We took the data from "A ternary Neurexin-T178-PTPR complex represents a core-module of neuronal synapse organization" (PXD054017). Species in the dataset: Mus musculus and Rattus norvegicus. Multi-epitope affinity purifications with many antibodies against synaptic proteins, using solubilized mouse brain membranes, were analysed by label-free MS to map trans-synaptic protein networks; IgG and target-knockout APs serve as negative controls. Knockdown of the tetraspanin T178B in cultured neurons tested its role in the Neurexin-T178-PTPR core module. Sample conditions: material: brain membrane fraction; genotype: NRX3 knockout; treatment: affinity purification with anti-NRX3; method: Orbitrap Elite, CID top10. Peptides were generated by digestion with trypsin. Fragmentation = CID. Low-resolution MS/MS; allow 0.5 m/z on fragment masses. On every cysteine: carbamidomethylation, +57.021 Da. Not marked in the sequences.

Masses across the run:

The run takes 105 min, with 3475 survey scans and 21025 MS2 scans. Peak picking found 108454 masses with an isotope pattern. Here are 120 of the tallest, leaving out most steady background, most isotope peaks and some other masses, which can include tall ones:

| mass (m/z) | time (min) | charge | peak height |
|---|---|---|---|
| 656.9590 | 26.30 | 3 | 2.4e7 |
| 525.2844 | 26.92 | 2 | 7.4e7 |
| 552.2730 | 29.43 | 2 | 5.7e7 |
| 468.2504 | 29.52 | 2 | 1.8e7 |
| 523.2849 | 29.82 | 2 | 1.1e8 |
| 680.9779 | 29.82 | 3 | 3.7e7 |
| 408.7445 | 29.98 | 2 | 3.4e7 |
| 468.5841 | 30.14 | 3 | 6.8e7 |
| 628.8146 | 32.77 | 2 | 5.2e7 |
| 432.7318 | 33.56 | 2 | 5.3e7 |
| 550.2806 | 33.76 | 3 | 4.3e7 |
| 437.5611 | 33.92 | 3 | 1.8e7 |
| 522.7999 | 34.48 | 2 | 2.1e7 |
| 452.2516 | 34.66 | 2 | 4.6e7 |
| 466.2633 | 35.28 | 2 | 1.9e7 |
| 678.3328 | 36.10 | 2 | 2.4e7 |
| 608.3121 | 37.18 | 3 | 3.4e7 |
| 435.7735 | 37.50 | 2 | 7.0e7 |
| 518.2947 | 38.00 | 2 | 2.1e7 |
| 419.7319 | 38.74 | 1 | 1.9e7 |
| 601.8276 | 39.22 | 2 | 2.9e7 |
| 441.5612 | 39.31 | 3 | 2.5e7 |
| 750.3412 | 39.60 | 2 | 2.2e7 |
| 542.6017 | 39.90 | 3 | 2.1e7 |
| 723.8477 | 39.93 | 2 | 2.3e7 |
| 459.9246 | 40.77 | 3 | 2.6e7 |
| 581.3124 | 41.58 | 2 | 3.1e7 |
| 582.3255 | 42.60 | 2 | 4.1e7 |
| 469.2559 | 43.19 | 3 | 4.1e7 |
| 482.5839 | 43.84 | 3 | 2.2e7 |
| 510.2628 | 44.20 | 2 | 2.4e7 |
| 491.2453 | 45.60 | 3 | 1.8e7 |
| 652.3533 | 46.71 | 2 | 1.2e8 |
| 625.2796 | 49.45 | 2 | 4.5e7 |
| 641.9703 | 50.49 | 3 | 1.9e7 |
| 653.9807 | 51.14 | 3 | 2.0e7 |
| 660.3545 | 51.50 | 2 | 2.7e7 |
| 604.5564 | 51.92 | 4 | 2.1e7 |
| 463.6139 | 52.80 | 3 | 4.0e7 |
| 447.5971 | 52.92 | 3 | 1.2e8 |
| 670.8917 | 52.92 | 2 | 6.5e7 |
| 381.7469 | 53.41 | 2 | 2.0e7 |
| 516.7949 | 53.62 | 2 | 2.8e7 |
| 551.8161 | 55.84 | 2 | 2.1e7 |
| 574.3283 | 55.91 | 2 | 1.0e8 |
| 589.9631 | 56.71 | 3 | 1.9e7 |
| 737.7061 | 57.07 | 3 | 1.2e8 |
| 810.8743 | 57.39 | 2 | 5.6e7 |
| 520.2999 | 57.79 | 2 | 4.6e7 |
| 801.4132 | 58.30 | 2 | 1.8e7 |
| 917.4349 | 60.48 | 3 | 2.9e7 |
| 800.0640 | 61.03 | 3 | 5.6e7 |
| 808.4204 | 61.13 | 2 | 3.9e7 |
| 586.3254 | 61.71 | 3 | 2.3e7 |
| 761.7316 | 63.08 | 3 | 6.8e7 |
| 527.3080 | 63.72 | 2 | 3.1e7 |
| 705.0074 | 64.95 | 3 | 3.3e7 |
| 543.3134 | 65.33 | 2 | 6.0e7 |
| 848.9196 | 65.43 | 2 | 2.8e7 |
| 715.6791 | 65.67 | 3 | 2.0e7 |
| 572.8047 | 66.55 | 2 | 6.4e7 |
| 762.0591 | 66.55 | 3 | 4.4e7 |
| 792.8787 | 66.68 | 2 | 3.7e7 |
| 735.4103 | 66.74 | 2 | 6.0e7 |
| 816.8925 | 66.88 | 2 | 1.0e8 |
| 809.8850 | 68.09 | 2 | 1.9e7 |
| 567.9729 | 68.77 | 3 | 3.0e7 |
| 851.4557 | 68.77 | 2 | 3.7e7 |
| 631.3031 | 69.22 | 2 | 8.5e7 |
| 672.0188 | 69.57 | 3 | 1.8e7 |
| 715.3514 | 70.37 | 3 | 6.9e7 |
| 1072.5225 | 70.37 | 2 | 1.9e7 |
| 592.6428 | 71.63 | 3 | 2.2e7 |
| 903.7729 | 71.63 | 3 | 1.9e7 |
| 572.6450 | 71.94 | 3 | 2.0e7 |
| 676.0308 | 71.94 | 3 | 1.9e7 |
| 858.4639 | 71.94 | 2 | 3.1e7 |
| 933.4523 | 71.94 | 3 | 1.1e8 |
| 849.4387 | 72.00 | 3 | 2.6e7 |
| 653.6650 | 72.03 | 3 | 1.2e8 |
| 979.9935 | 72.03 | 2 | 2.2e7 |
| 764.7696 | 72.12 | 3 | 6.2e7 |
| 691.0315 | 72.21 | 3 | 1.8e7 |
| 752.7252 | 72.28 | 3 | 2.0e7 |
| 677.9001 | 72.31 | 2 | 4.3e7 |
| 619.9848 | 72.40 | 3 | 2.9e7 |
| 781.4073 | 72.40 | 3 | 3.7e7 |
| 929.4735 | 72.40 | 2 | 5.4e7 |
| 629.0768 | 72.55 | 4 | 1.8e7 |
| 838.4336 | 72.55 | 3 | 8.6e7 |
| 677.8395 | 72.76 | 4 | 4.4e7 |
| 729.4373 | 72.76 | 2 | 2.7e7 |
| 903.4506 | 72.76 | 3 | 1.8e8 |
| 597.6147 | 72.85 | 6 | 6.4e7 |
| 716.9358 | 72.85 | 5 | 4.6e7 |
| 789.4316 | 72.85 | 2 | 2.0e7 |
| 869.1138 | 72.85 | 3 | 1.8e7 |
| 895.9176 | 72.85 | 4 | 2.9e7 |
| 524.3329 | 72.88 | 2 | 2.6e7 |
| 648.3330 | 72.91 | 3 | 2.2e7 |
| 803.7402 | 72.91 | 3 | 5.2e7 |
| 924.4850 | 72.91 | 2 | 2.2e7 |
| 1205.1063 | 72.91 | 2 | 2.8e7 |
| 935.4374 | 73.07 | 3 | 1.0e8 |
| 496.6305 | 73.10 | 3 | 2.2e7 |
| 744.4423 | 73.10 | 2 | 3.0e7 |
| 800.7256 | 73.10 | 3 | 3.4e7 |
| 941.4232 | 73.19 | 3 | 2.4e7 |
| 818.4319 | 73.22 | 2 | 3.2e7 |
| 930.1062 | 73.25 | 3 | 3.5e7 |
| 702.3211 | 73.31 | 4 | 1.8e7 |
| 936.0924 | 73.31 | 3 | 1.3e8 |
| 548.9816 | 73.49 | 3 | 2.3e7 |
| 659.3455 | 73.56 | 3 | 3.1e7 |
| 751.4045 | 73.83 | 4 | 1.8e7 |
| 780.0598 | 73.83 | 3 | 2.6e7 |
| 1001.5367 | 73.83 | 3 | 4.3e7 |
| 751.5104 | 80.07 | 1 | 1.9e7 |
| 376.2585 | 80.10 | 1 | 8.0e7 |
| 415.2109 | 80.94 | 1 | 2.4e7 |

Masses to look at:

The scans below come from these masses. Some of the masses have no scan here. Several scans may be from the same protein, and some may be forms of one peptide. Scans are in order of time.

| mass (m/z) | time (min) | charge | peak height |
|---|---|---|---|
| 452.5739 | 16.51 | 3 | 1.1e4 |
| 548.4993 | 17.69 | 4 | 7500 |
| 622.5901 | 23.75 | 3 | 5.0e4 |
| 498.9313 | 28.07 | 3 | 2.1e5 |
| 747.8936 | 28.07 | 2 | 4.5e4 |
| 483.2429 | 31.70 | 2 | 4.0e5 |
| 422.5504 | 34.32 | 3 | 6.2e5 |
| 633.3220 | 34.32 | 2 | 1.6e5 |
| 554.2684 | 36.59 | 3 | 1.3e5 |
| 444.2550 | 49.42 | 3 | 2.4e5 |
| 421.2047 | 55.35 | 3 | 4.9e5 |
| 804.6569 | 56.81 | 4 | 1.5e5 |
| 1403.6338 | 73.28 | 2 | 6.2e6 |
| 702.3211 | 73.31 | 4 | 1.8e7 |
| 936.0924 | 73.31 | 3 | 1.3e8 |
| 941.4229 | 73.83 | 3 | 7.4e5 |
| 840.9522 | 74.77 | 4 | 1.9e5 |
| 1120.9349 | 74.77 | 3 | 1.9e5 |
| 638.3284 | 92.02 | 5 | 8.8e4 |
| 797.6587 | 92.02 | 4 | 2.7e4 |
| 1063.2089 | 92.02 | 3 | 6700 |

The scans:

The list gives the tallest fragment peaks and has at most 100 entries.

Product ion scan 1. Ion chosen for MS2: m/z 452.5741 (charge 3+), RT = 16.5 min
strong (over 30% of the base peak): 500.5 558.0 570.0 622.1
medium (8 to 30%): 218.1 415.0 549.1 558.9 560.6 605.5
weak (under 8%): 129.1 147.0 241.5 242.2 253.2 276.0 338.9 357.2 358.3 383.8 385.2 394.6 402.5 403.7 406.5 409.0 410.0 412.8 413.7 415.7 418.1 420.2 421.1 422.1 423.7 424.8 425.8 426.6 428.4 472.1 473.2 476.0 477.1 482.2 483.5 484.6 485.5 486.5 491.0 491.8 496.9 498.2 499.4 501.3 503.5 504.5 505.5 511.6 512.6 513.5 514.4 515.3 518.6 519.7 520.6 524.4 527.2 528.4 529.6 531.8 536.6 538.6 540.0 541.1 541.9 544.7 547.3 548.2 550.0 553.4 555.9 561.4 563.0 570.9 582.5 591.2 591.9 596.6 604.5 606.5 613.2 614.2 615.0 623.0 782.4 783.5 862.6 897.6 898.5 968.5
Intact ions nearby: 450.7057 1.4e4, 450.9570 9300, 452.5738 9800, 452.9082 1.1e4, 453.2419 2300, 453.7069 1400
Putative peptide: LKDHMVREEAK (0.99)
Annotation:
147.0	y1
218.1	y2
242.2	b2
415.0	y10^3
500.5	y8^2
549.1	y9-H2O^2 or y9-NH3^2
558.0	y9^2
570.0	b9^2
605.5	b10^2
622.1	y10^2

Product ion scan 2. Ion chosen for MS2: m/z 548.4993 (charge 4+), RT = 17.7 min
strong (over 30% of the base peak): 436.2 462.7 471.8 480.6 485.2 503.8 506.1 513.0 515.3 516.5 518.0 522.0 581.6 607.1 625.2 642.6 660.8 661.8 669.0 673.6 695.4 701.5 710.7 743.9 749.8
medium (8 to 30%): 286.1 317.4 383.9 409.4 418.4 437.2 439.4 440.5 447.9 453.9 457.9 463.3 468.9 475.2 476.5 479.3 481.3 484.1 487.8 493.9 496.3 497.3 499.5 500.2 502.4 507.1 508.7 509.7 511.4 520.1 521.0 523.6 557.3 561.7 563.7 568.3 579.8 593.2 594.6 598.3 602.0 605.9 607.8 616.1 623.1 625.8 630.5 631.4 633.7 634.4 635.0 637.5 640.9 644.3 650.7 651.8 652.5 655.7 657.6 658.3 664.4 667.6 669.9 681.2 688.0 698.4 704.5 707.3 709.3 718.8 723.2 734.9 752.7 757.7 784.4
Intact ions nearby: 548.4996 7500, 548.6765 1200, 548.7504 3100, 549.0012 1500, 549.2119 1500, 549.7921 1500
Putative peptide: ATARPATDSASTTSGDTCHQR (0.99)
Annotation:
436.2	b9^2
471.8	b10^2
515.3	b11^2
568.3	b6
581.6	y10^2
625.2	y11^2
660.8	y12^2
701.5	y5
704.5	y13^2
784.4	b8

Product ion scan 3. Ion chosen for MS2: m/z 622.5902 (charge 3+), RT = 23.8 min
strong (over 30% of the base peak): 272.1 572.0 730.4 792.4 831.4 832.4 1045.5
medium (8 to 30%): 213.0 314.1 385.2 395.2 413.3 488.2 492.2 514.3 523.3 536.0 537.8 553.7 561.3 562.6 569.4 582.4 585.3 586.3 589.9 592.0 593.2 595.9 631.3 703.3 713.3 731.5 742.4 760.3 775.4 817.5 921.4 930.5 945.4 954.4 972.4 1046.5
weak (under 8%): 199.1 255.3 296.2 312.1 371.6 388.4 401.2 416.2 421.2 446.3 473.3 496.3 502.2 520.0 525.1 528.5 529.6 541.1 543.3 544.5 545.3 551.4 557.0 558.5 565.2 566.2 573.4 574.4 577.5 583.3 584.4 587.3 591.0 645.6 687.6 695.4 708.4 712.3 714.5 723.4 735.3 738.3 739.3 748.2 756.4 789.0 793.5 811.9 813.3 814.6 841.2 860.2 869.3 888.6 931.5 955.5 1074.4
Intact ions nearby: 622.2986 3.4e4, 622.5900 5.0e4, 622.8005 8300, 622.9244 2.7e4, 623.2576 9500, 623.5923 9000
Putative peptide: SREEEEGQEGQDAMS[+27.9949]R (0.85)
Annotation:
272.1	y2-H2O
421.2	y3
473.3	b8^2
492.2	y4
502.2	b4
537.8	b9^2
553.7	y10^2
566.2	b10^2
631.3	b5
723.4	b13^2
735.3	y6
742.4	b6-H2O
760.3	b6
775.4	y7-NH3
792.4	y7
793.5	y7 isotope
811.9	y14^2
817.5	b7
921.4	y8
945.4	b8
1074.4	b9

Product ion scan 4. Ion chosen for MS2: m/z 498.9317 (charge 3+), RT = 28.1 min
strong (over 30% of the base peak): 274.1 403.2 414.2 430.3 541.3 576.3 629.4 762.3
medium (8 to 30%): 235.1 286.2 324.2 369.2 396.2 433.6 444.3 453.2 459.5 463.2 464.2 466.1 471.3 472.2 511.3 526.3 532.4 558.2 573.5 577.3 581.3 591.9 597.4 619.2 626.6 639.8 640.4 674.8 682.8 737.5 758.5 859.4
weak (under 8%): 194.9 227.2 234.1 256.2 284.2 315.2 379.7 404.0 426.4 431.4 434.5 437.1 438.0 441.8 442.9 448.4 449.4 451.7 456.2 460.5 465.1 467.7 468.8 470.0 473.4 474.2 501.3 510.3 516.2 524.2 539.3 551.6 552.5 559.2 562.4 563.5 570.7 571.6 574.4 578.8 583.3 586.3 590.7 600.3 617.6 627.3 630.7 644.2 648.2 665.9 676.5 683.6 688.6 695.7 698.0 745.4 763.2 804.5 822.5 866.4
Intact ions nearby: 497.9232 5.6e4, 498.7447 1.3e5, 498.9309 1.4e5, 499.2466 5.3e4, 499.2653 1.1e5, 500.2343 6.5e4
Putative peptide: KGEVPPEEQGPSIK (0.99)
Annotation:
315.2	b3
369.2	b7^2
396.2	b4-H2O
414.2	b4
433.6	b8^2
444.3	y4
501.3	y5
511.3	b5
526.3	b10^2
541.3	y10^2
629.4	y6
674.8	b13^2 or y13-H2O^2
737.5	b7
758.5	y7
866.4	b8

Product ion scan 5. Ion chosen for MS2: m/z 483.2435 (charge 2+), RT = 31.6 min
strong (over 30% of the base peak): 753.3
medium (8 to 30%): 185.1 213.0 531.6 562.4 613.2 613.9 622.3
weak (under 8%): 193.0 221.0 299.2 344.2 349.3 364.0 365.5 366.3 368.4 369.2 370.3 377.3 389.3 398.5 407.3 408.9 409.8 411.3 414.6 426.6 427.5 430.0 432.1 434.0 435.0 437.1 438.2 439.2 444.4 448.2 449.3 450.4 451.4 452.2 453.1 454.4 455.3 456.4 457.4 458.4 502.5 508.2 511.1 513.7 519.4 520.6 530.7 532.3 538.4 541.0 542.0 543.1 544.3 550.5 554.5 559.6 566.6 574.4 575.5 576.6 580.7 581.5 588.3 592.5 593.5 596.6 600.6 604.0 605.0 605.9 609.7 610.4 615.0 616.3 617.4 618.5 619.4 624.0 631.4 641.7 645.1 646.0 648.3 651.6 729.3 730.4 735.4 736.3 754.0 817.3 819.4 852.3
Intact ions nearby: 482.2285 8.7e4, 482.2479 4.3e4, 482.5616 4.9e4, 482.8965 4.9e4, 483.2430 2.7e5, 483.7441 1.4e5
Putative peptide: LVMNTMEK (0.99)
Annotation:
185.1	a2
213.0	b2
508.2	y4
622.3	y5
753.3	y6
852.3	y7

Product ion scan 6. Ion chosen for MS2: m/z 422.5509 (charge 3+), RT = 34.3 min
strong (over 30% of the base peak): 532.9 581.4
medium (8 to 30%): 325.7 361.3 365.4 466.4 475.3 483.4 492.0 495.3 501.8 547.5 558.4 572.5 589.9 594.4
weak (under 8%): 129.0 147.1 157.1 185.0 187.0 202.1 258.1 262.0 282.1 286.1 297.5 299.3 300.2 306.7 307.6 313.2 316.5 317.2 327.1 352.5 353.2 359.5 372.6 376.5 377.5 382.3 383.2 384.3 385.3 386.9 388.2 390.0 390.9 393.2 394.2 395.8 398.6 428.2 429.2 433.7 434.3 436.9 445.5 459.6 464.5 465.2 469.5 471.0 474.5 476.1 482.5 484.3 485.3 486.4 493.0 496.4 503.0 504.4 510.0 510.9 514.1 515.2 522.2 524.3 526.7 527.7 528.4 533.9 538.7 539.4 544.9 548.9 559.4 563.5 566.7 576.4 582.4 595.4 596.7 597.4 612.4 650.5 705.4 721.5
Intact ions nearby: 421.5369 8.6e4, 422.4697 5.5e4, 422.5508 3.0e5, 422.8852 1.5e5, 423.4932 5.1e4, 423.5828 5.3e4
Putative peptide: SNDEVAKEFVK (0.99)
Annotation:
147.1	y1
202.1	b2
325.7	y5^2
361.3	y6^2
393.2	y3
394.2	y3 isotope
466.4	y8-H2O^2
475.3	y8^2
501.8	b9-H2O^2
522.2	y4
532.9	y9^2
589.9	y10^2
650.5	y5
721.5	y6

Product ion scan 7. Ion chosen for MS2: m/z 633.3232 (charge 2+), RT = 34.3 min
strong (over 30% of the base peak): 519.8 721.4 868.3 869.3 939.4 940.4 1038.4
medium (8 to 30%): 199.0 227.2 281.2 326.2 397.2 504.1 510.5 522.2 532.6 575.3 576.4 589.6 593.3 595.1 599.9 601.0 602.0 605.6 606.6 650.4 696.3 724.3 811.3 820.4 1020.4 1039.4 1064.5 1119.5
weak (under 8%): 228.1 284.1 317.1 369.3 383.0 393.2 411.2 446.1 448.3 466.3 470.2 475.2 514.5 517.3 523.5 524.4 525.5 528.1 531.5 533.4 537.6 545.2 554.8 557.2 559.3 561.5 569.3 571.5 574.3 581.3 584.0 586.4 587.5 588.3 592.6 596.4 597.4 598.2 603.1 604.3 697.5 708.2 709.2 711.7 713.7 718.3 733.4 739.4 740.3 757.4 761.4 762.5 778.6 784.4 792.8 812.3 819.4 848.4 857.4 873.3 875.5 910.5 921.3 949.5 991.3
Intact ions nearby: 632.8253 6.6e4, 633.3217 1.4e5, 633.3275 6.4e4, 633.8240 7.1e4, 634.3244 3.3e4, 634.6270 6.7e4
The same neutral mass as scan 6, at another charge and at about the same time. The peaks in common include that scan's y3, y4, y5, y5^2 and y6.
Putative peptide: SNDEVAKEFVK (0.99)
Annotation:
317.1	b3
326.2	y5^2
393.2	y3
446.1	b4
522.2	y4
528.1	b5-NH3
545.2	b5
650.4	y5
721.4	y6
820.4	y7
873.3	b8
949.5	y8
1020.4	b9
1064.5	y9
1119.5	b10

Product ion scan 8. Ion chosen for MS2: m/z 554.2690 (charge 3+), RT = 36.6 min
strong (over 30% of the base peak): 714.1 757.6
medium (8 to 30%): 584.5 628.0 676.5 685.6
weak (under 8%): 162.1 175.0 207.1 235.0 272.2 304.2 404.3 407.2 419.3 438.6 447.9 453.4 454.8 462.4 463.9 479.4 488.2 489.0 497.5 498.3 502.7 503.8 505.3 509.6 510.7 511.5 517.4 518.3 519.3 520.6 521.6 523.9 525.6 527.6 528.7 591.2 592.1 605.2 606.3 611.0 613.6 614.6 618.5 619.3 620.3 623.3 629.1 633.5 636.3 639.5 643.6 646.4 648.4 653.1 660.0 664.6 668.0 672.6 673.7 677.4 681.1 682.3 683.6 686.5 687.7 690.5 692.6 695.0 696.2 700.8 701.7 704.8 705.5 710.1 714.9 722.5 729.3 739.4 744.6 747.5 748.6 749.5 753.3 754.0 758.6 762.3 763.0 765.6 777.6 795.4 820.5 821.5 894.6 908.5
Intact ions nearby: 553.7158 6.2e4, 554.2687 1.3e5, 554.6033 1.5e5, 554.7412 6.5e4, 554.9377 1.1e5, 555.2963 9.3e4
Putative peptide: FSGDSPIHGSASTLER (0.99)
Annotation:
304.2	y2
584.5	y11^2
628.0	y12^2
676.5	y6
677.4	y6 isotope
685.6	y13^2
714.1	y14^2
757.6	y15^2
820.5	y8
821.5	y8 isotope

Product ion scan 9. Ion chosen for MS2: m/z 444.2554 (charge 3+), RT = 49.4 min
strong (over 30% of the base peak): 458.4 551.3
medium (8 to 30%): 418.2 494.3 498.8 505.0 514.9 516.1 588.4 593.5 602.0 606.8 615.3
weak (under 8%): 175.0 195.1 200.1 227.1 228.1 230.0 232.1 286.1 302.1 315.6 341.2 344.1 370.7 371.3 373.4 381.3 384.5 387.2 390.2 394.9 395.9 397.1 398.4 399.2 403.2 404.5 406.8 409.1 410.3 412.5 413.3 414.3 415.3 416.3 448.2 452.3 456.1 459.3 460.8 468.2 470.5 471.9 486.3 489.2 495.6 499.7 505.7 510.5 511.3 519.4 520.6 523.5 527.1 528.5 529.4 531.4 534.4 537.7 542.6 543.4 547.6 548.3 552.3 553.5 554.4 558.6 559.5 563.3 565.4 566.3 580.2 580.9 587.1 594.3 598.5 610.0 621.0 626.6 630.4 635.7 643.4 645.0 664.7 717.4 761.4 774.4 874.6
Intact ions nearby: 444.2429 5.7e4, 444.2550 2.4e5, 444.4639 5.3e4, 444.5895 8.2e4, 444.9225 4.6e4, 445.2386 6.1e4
Putative peptide: TQNIIMVLKDR (0.99)
Annotation:
175.0	y1
230.0	b2
344.1	b3
418.2	y3
494.3	y8^2
551.3	y9^2
606.8	y10-NH3^2 or y10-H2O^2
615.3	y10^2
630.4	y5
761.4	y6
874.6	y7

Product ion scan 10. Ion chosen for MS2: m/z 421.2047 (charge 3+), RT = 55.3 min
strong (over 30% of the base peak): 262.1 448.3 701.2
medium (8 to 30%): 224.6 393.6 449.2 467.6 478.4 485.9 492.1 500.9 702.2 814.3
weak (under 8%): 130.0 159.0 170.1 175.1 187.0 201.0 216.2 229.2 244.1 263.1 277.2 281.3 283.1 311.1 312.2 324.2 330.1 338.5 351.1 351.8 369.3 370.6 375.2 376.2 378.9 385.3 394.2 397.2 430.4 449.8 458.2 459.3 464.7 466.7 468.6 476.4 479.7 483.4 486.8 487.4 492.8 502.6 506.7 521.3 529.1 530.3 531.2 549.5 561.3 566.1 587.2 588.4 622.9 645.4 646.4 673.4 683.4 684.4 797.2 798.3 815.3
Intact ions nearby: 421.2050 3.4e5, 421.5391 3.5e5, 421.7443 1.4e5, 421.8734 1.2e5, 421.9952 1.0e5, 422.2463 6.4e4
Putative peptide: FYFENLWSR (0.99)
Annotation:
159.0	immonium W
224.6	y3^2
262.1	y2
281.3	y4^2
283.1	a2
311.1	b2
351.1	b5^2
393.6	y6-H2O^2
448.3	y3
449.2	y3 isotope
458.2	b3
459.3	b3 isotope
467.6	y7-NH3^2 or y7-H2O^2
492.1	b7-H2O^2 or b7-NH3^2
500.9	b7^2
561.3	y4
587.2	b4
588.4	b4 isotope
701.2	b5
702.2	b5 isotope
814.3	b6
815.3	b6 isotope

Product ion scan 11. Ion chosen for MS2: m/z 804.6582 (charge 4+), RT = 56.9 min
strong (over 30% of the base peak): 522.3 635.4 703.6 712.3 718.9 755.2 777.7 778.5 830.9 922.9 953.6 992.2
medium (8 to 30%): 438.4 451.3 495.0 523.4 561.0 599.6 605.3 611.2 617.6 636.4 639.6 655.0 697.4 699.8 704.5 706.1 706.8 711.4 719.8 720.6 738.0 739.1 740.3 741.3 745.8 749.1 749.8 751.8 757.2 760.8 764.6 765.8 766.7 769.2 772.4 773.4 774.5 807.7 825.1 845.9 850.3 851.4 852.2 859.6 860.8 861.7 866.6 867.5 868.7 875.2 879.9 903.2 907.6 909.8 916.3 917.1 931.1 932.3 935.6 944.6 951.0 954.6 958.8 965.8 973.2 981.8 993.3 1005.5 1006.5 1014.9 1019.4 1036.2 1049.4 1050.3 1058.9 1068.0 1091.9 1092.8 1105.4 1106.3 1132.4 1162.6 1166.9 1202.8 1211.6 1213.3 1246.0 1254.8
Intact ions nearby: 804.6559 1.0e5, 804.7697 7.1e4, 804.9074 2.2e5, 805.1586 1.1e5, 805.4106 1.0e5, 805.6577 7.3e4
Putative peptide: no peptide assigned

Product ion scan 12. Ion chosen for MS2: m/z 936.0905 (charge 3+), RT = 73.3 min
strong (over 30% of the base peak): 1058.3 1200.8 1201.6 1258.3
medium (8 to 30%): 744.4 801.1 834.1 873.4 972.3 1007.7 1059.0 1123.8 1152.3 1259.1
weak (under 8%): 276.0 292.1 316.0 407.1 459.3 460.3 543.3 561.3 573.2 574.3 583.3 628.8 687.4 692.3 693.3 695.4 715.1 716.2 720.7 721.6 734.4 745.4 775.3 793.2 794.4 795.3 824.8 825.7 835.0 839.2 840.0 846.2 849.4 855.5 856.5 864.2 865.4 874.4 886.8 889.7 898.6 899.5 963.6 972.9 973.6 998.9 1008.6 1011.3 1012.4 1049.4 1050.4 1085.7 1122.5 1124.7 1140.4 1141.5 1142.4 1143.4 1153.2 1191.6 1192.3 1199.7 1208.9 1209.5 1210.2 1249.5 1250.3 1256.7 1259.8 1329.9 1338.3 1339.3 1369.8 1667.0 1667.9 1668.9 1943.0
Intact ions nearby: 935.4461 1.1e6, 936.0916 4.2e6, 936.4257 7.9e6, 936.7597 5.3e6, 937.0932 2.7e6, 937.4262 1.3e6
Putative peptide: MCDPGMTAFEPEALGNLVEGLDFHR (0.99)
Annotation:
292.1	b2
407.1	b3
459.3	y3
460.3	y3 isotope
574.3	y4
692.3	b6
693.3	b6 isotope
744.4	y6
745.4	y6 isotope
793.2	b7
794.4	b7 isotope
801.1	y22^3
834.1	y15^2
839.2	y23^3
864.2	b8
865.4	b8 isotope
873.4	y7
874.4	y7 isotope
889.7	y16-H2O^2
898.6	y16^2
972.3	y17^2 or y8
1007.7	y18^2
1011.3	b9
1012.4	b9 isotope
1058.3	y19^2
1123.8	y20^2
1140.4	b10
1141.5	b10 isotope
1152.3	y21^2
1191.6	y22-H2O^2
1200.8	y22^2
1256.7	y11
1258.3	y23^2
1338.3	y24^2
1369.8	y12
1667.0	y15
1667.9	y15 isotope

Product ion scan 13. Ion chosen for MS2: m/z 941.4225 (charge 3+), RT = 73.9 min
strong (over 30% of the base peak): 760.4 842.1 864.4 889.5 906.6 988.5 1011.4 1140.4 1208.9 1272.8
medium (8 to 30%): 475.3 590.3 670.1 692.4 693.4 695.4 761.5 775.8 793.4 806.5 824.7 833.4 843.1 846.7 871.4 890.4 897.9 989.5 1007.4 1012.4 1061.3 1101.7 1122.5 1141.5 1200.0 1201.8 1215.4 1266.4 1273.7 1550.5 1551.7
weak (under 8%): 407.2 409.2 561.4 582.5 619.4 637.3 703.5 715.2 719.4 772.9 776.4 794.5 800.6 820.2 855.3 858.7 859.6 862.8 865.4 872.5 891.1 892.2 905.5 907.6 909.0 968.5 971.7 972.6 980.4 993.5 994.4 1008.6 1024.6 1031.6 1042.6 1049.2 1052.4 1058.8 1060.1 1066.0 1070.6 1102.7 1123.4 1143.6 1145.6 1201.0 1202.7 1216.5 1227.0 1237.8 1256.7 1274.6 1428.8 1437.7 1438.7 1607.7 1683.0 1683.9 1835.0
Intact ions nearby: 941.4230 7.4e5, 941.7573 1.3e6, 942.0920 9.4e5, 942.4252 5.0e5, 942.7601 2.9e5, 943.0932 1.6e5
Compared with scan 12, the neutral mass is about 16.00 Da heavier. Shared peaks include scan 12's b3, b6, b8, b9 and b10. Shifted by that mass: that scan's y3 to 475.3, y4 to 590.3, y6 to 760.4, y7 to 889.5, y11 to 1272.8.
Putative peptide: MCDPGMTAFEPEALGNLVEGLDFH[+15.9949]R (0.70)
Annotation:
407.2	b3
475.3	y3
590.3	y4
692.4	b6
703.5	y5
719.4	b13^2
760.4	y6
761.5	y6 isotope
775.8	b14^2
793.4	b7 or y14^2
806.5	y22^3
833.4	y15-NH3^2 or y15-H2O^2
842.1	y15^2
864.4	b8
865.4	b8 isotope
871.4	y7-H2O
889.5	y7
890.4	y7 isotope
906.6	y16^2
909.0	b17-H2O^2
988.5	y8
989.5	y8 isotope
993.5	b9-H2O
1011.4	b9
1012.4	b9 isotope
1066.0	y19^2
1101.7	y9
1102.7	y9 isotope
1122.5	b10-H2O
1123.4	b10-H2O isotope
1140.4	b10
1141.5	b10 isotope
1208.9	y22^2
1266.4	y23^2
1272.8	y11
1273.7	y11 isotope
1437.7	b13
1438.7	b13 isotope
1607.7	b15
1683.0	y15
1683.9	y15 isotope

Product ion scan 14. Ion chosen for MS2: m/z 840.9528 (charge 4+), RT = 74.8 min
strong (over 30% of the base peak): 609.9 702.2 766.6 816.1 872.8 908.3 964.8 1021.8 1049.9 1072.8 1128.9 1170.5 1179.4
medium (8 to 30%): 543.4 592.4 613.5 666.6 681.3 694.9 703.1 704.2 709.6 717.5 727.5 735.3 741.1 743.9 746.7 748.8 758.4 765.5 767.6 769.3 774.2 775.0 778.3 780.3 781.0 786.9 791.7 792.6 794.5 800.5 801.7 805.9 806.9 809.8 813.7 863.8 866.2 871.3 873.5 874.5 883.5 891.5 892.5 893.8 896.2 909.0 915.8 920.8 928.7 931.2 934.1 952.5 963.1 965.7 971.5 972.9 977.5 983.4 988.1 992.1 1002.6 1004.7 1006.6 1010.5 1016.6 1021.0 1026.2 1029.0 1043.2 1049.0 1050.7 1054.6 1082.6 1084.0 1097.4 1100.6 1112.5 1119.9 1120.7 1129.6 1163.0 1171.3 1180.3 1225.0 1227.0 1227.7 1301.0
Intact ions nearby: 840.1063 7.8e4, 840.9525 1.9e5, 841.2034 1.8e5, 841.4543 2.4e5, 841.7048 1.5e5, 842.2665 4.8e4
Putative peptide: SLNVESNFITGTGILALVEALRENDTLTEIK (0.99)
Annotation:
543.4	b5
609.9	y10^2
702.2	y12^2
766.6	y13^2
774.2	b15^2
816.1	y14^2
866.2	b17^2
872.8	y15^2
891.5	b8
892.5	b8 isotope
908.3	y16^2
915.8	b18^2
964.8	y17^2
1049.9	y19^2
1128.9	y21^2
1179.4	y22^2

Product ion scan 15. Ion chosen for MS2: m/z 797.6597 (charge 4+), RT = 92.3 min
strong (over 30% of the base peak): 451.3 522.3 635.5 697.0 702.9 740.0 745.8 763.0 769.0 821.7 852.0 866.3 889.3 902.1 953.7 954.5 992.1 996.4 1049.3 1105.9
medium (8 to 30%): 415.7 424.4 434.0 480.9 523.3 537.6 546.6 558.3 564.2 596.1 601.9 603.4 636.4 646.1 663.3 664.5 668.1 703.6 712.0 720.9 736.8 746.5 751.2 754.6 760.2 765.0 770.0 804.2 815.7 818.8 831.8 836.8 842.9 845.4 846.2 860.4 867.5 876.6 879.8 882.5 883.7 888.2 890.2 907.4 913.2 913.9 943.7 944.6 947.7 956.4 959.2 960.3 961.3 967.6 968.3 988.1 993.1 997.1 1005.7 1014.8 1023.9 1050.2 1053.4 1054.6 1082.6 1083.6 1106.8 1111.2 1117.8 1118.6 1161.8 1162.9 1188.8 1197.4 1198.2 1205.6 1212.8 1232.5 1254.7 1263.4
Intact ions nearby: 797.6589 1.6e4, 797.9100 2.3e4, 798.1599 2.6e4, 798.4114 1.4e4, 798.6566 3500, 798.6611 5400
Putative peptide: NSKPVHTTILNPHIHLMGDESACIAYIR (0.99)
Annotation:
451.3	y3
522.3	y4
523.3	y4 isotope
635.5	y5
636.4	y5 isotope
663.3	b6
702.9	b19^3
745.8	b20^3
852.0	b23^3
866.3	y7
867.5	y7 isotope
902.1	b16^2
943.7	y16^2
953.7	y8 or y25^3
967.6	b17^2 or b26^3
992.1	y17^2
996.4	b18^2 or y26^3
1049.3	y18^2
1082.6	y9
1083.6	y9 isotope
1105.9	y19^2
1161.8	b21^2
1197.4	y10 or b22^2
1205.6	b11
1212.8	y21^2
1254.7	y11
1263.4	y22^2

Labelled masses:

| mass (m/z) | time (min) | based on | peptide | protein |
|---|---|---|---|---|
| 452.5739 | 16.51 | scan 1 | LKDHMVREEAK | Unc13a |
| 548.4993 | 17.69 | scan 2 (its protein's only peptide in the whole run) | ATARPATDSASTTSGDTCHQR | Akap6 (rests on one peptide) |
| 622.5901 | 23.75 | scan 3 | SREEEEGQEGQDAMS[+27.9949]R | Unc13a |
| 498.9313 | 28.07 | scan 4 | KGEVPPEEQGPSIK | Unc13a |
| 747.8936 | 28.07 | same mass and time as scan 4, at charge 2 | KGEVPPEEQGPSIK | Unc13a |
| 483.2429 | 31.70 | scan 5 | LVMNTMEK | Unc13a |
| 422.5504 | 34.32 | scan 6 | SNDEVAKEFVK | Unc13a |
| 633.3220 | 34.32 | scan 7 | SNDEVAKEFVK | Unc13a |
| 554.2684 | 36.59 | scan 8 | FSGDSPIHGSASTLER | Usp31 |
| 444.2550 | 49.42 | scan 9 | TQNIIMVLKDR | Unc13a |
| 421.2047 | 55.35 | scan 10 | FYFENLWSR | Camk2a |
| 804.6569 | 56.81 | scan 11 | unknown | - |
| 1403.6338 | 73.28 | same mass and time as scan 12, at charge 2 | MCDPGMTAFEPEALGNLVEGLDFHR | Camk2a |
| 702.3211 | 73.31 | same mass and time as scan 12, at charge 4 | MCDPGMTAFEPEALGNLVEGLDFHR | Camk2a |
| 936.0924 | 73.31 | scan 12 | MCDPGMTAFEPEALGNLVEGLDFHR | Camk2a |
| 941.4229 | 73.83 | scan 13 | MCDPGMTAFEPEALGNLVEGLDFH[+15.9949]R (uncertain) | Camk2a, if the peptide is right |
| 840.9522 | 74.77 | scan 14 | SLNVESNFITGTGILALVEALRENDTLTEIK | Tmod2 |
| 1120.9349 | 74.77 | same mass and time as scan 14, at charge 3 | SLNVESNFITGTGILALVEALRENDTLTEIK | Tmod2 |
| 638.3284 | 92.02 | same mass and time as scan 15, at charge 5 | NSKPVHTTILNPHIHLMGDESACIAYIR | Camk2a |
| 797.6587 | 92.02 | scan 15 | NSKPVHTTILNPHIHLMGDESACIAYIR | Camk2a |
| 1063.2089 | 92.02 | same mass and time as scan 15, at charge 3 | NSKPVHTTILNPHIHLMGDESACIAYIR | Camk2a |

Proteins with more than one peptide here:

- Scans 1, 3, 4, 5, 6, 7 and 9: 6 peptides of Protein unc-13 homolog A (Unc13a, Q4KUS2, Mus musculus). These scans cover residues 440-455, 629-639, 1039-1052, 1390-1397, 1451-1461 and 1685-1695 of its 1712 residues.
- Scans 10, 12 and 15: 3 peptides of Calcium/calmodulin-dependent protein kinase type II subunit alpha (Camk2a, P11798, Mus musculus). These scans cover residues 372-433 of its 478 residues. Scan 13 may belong here too.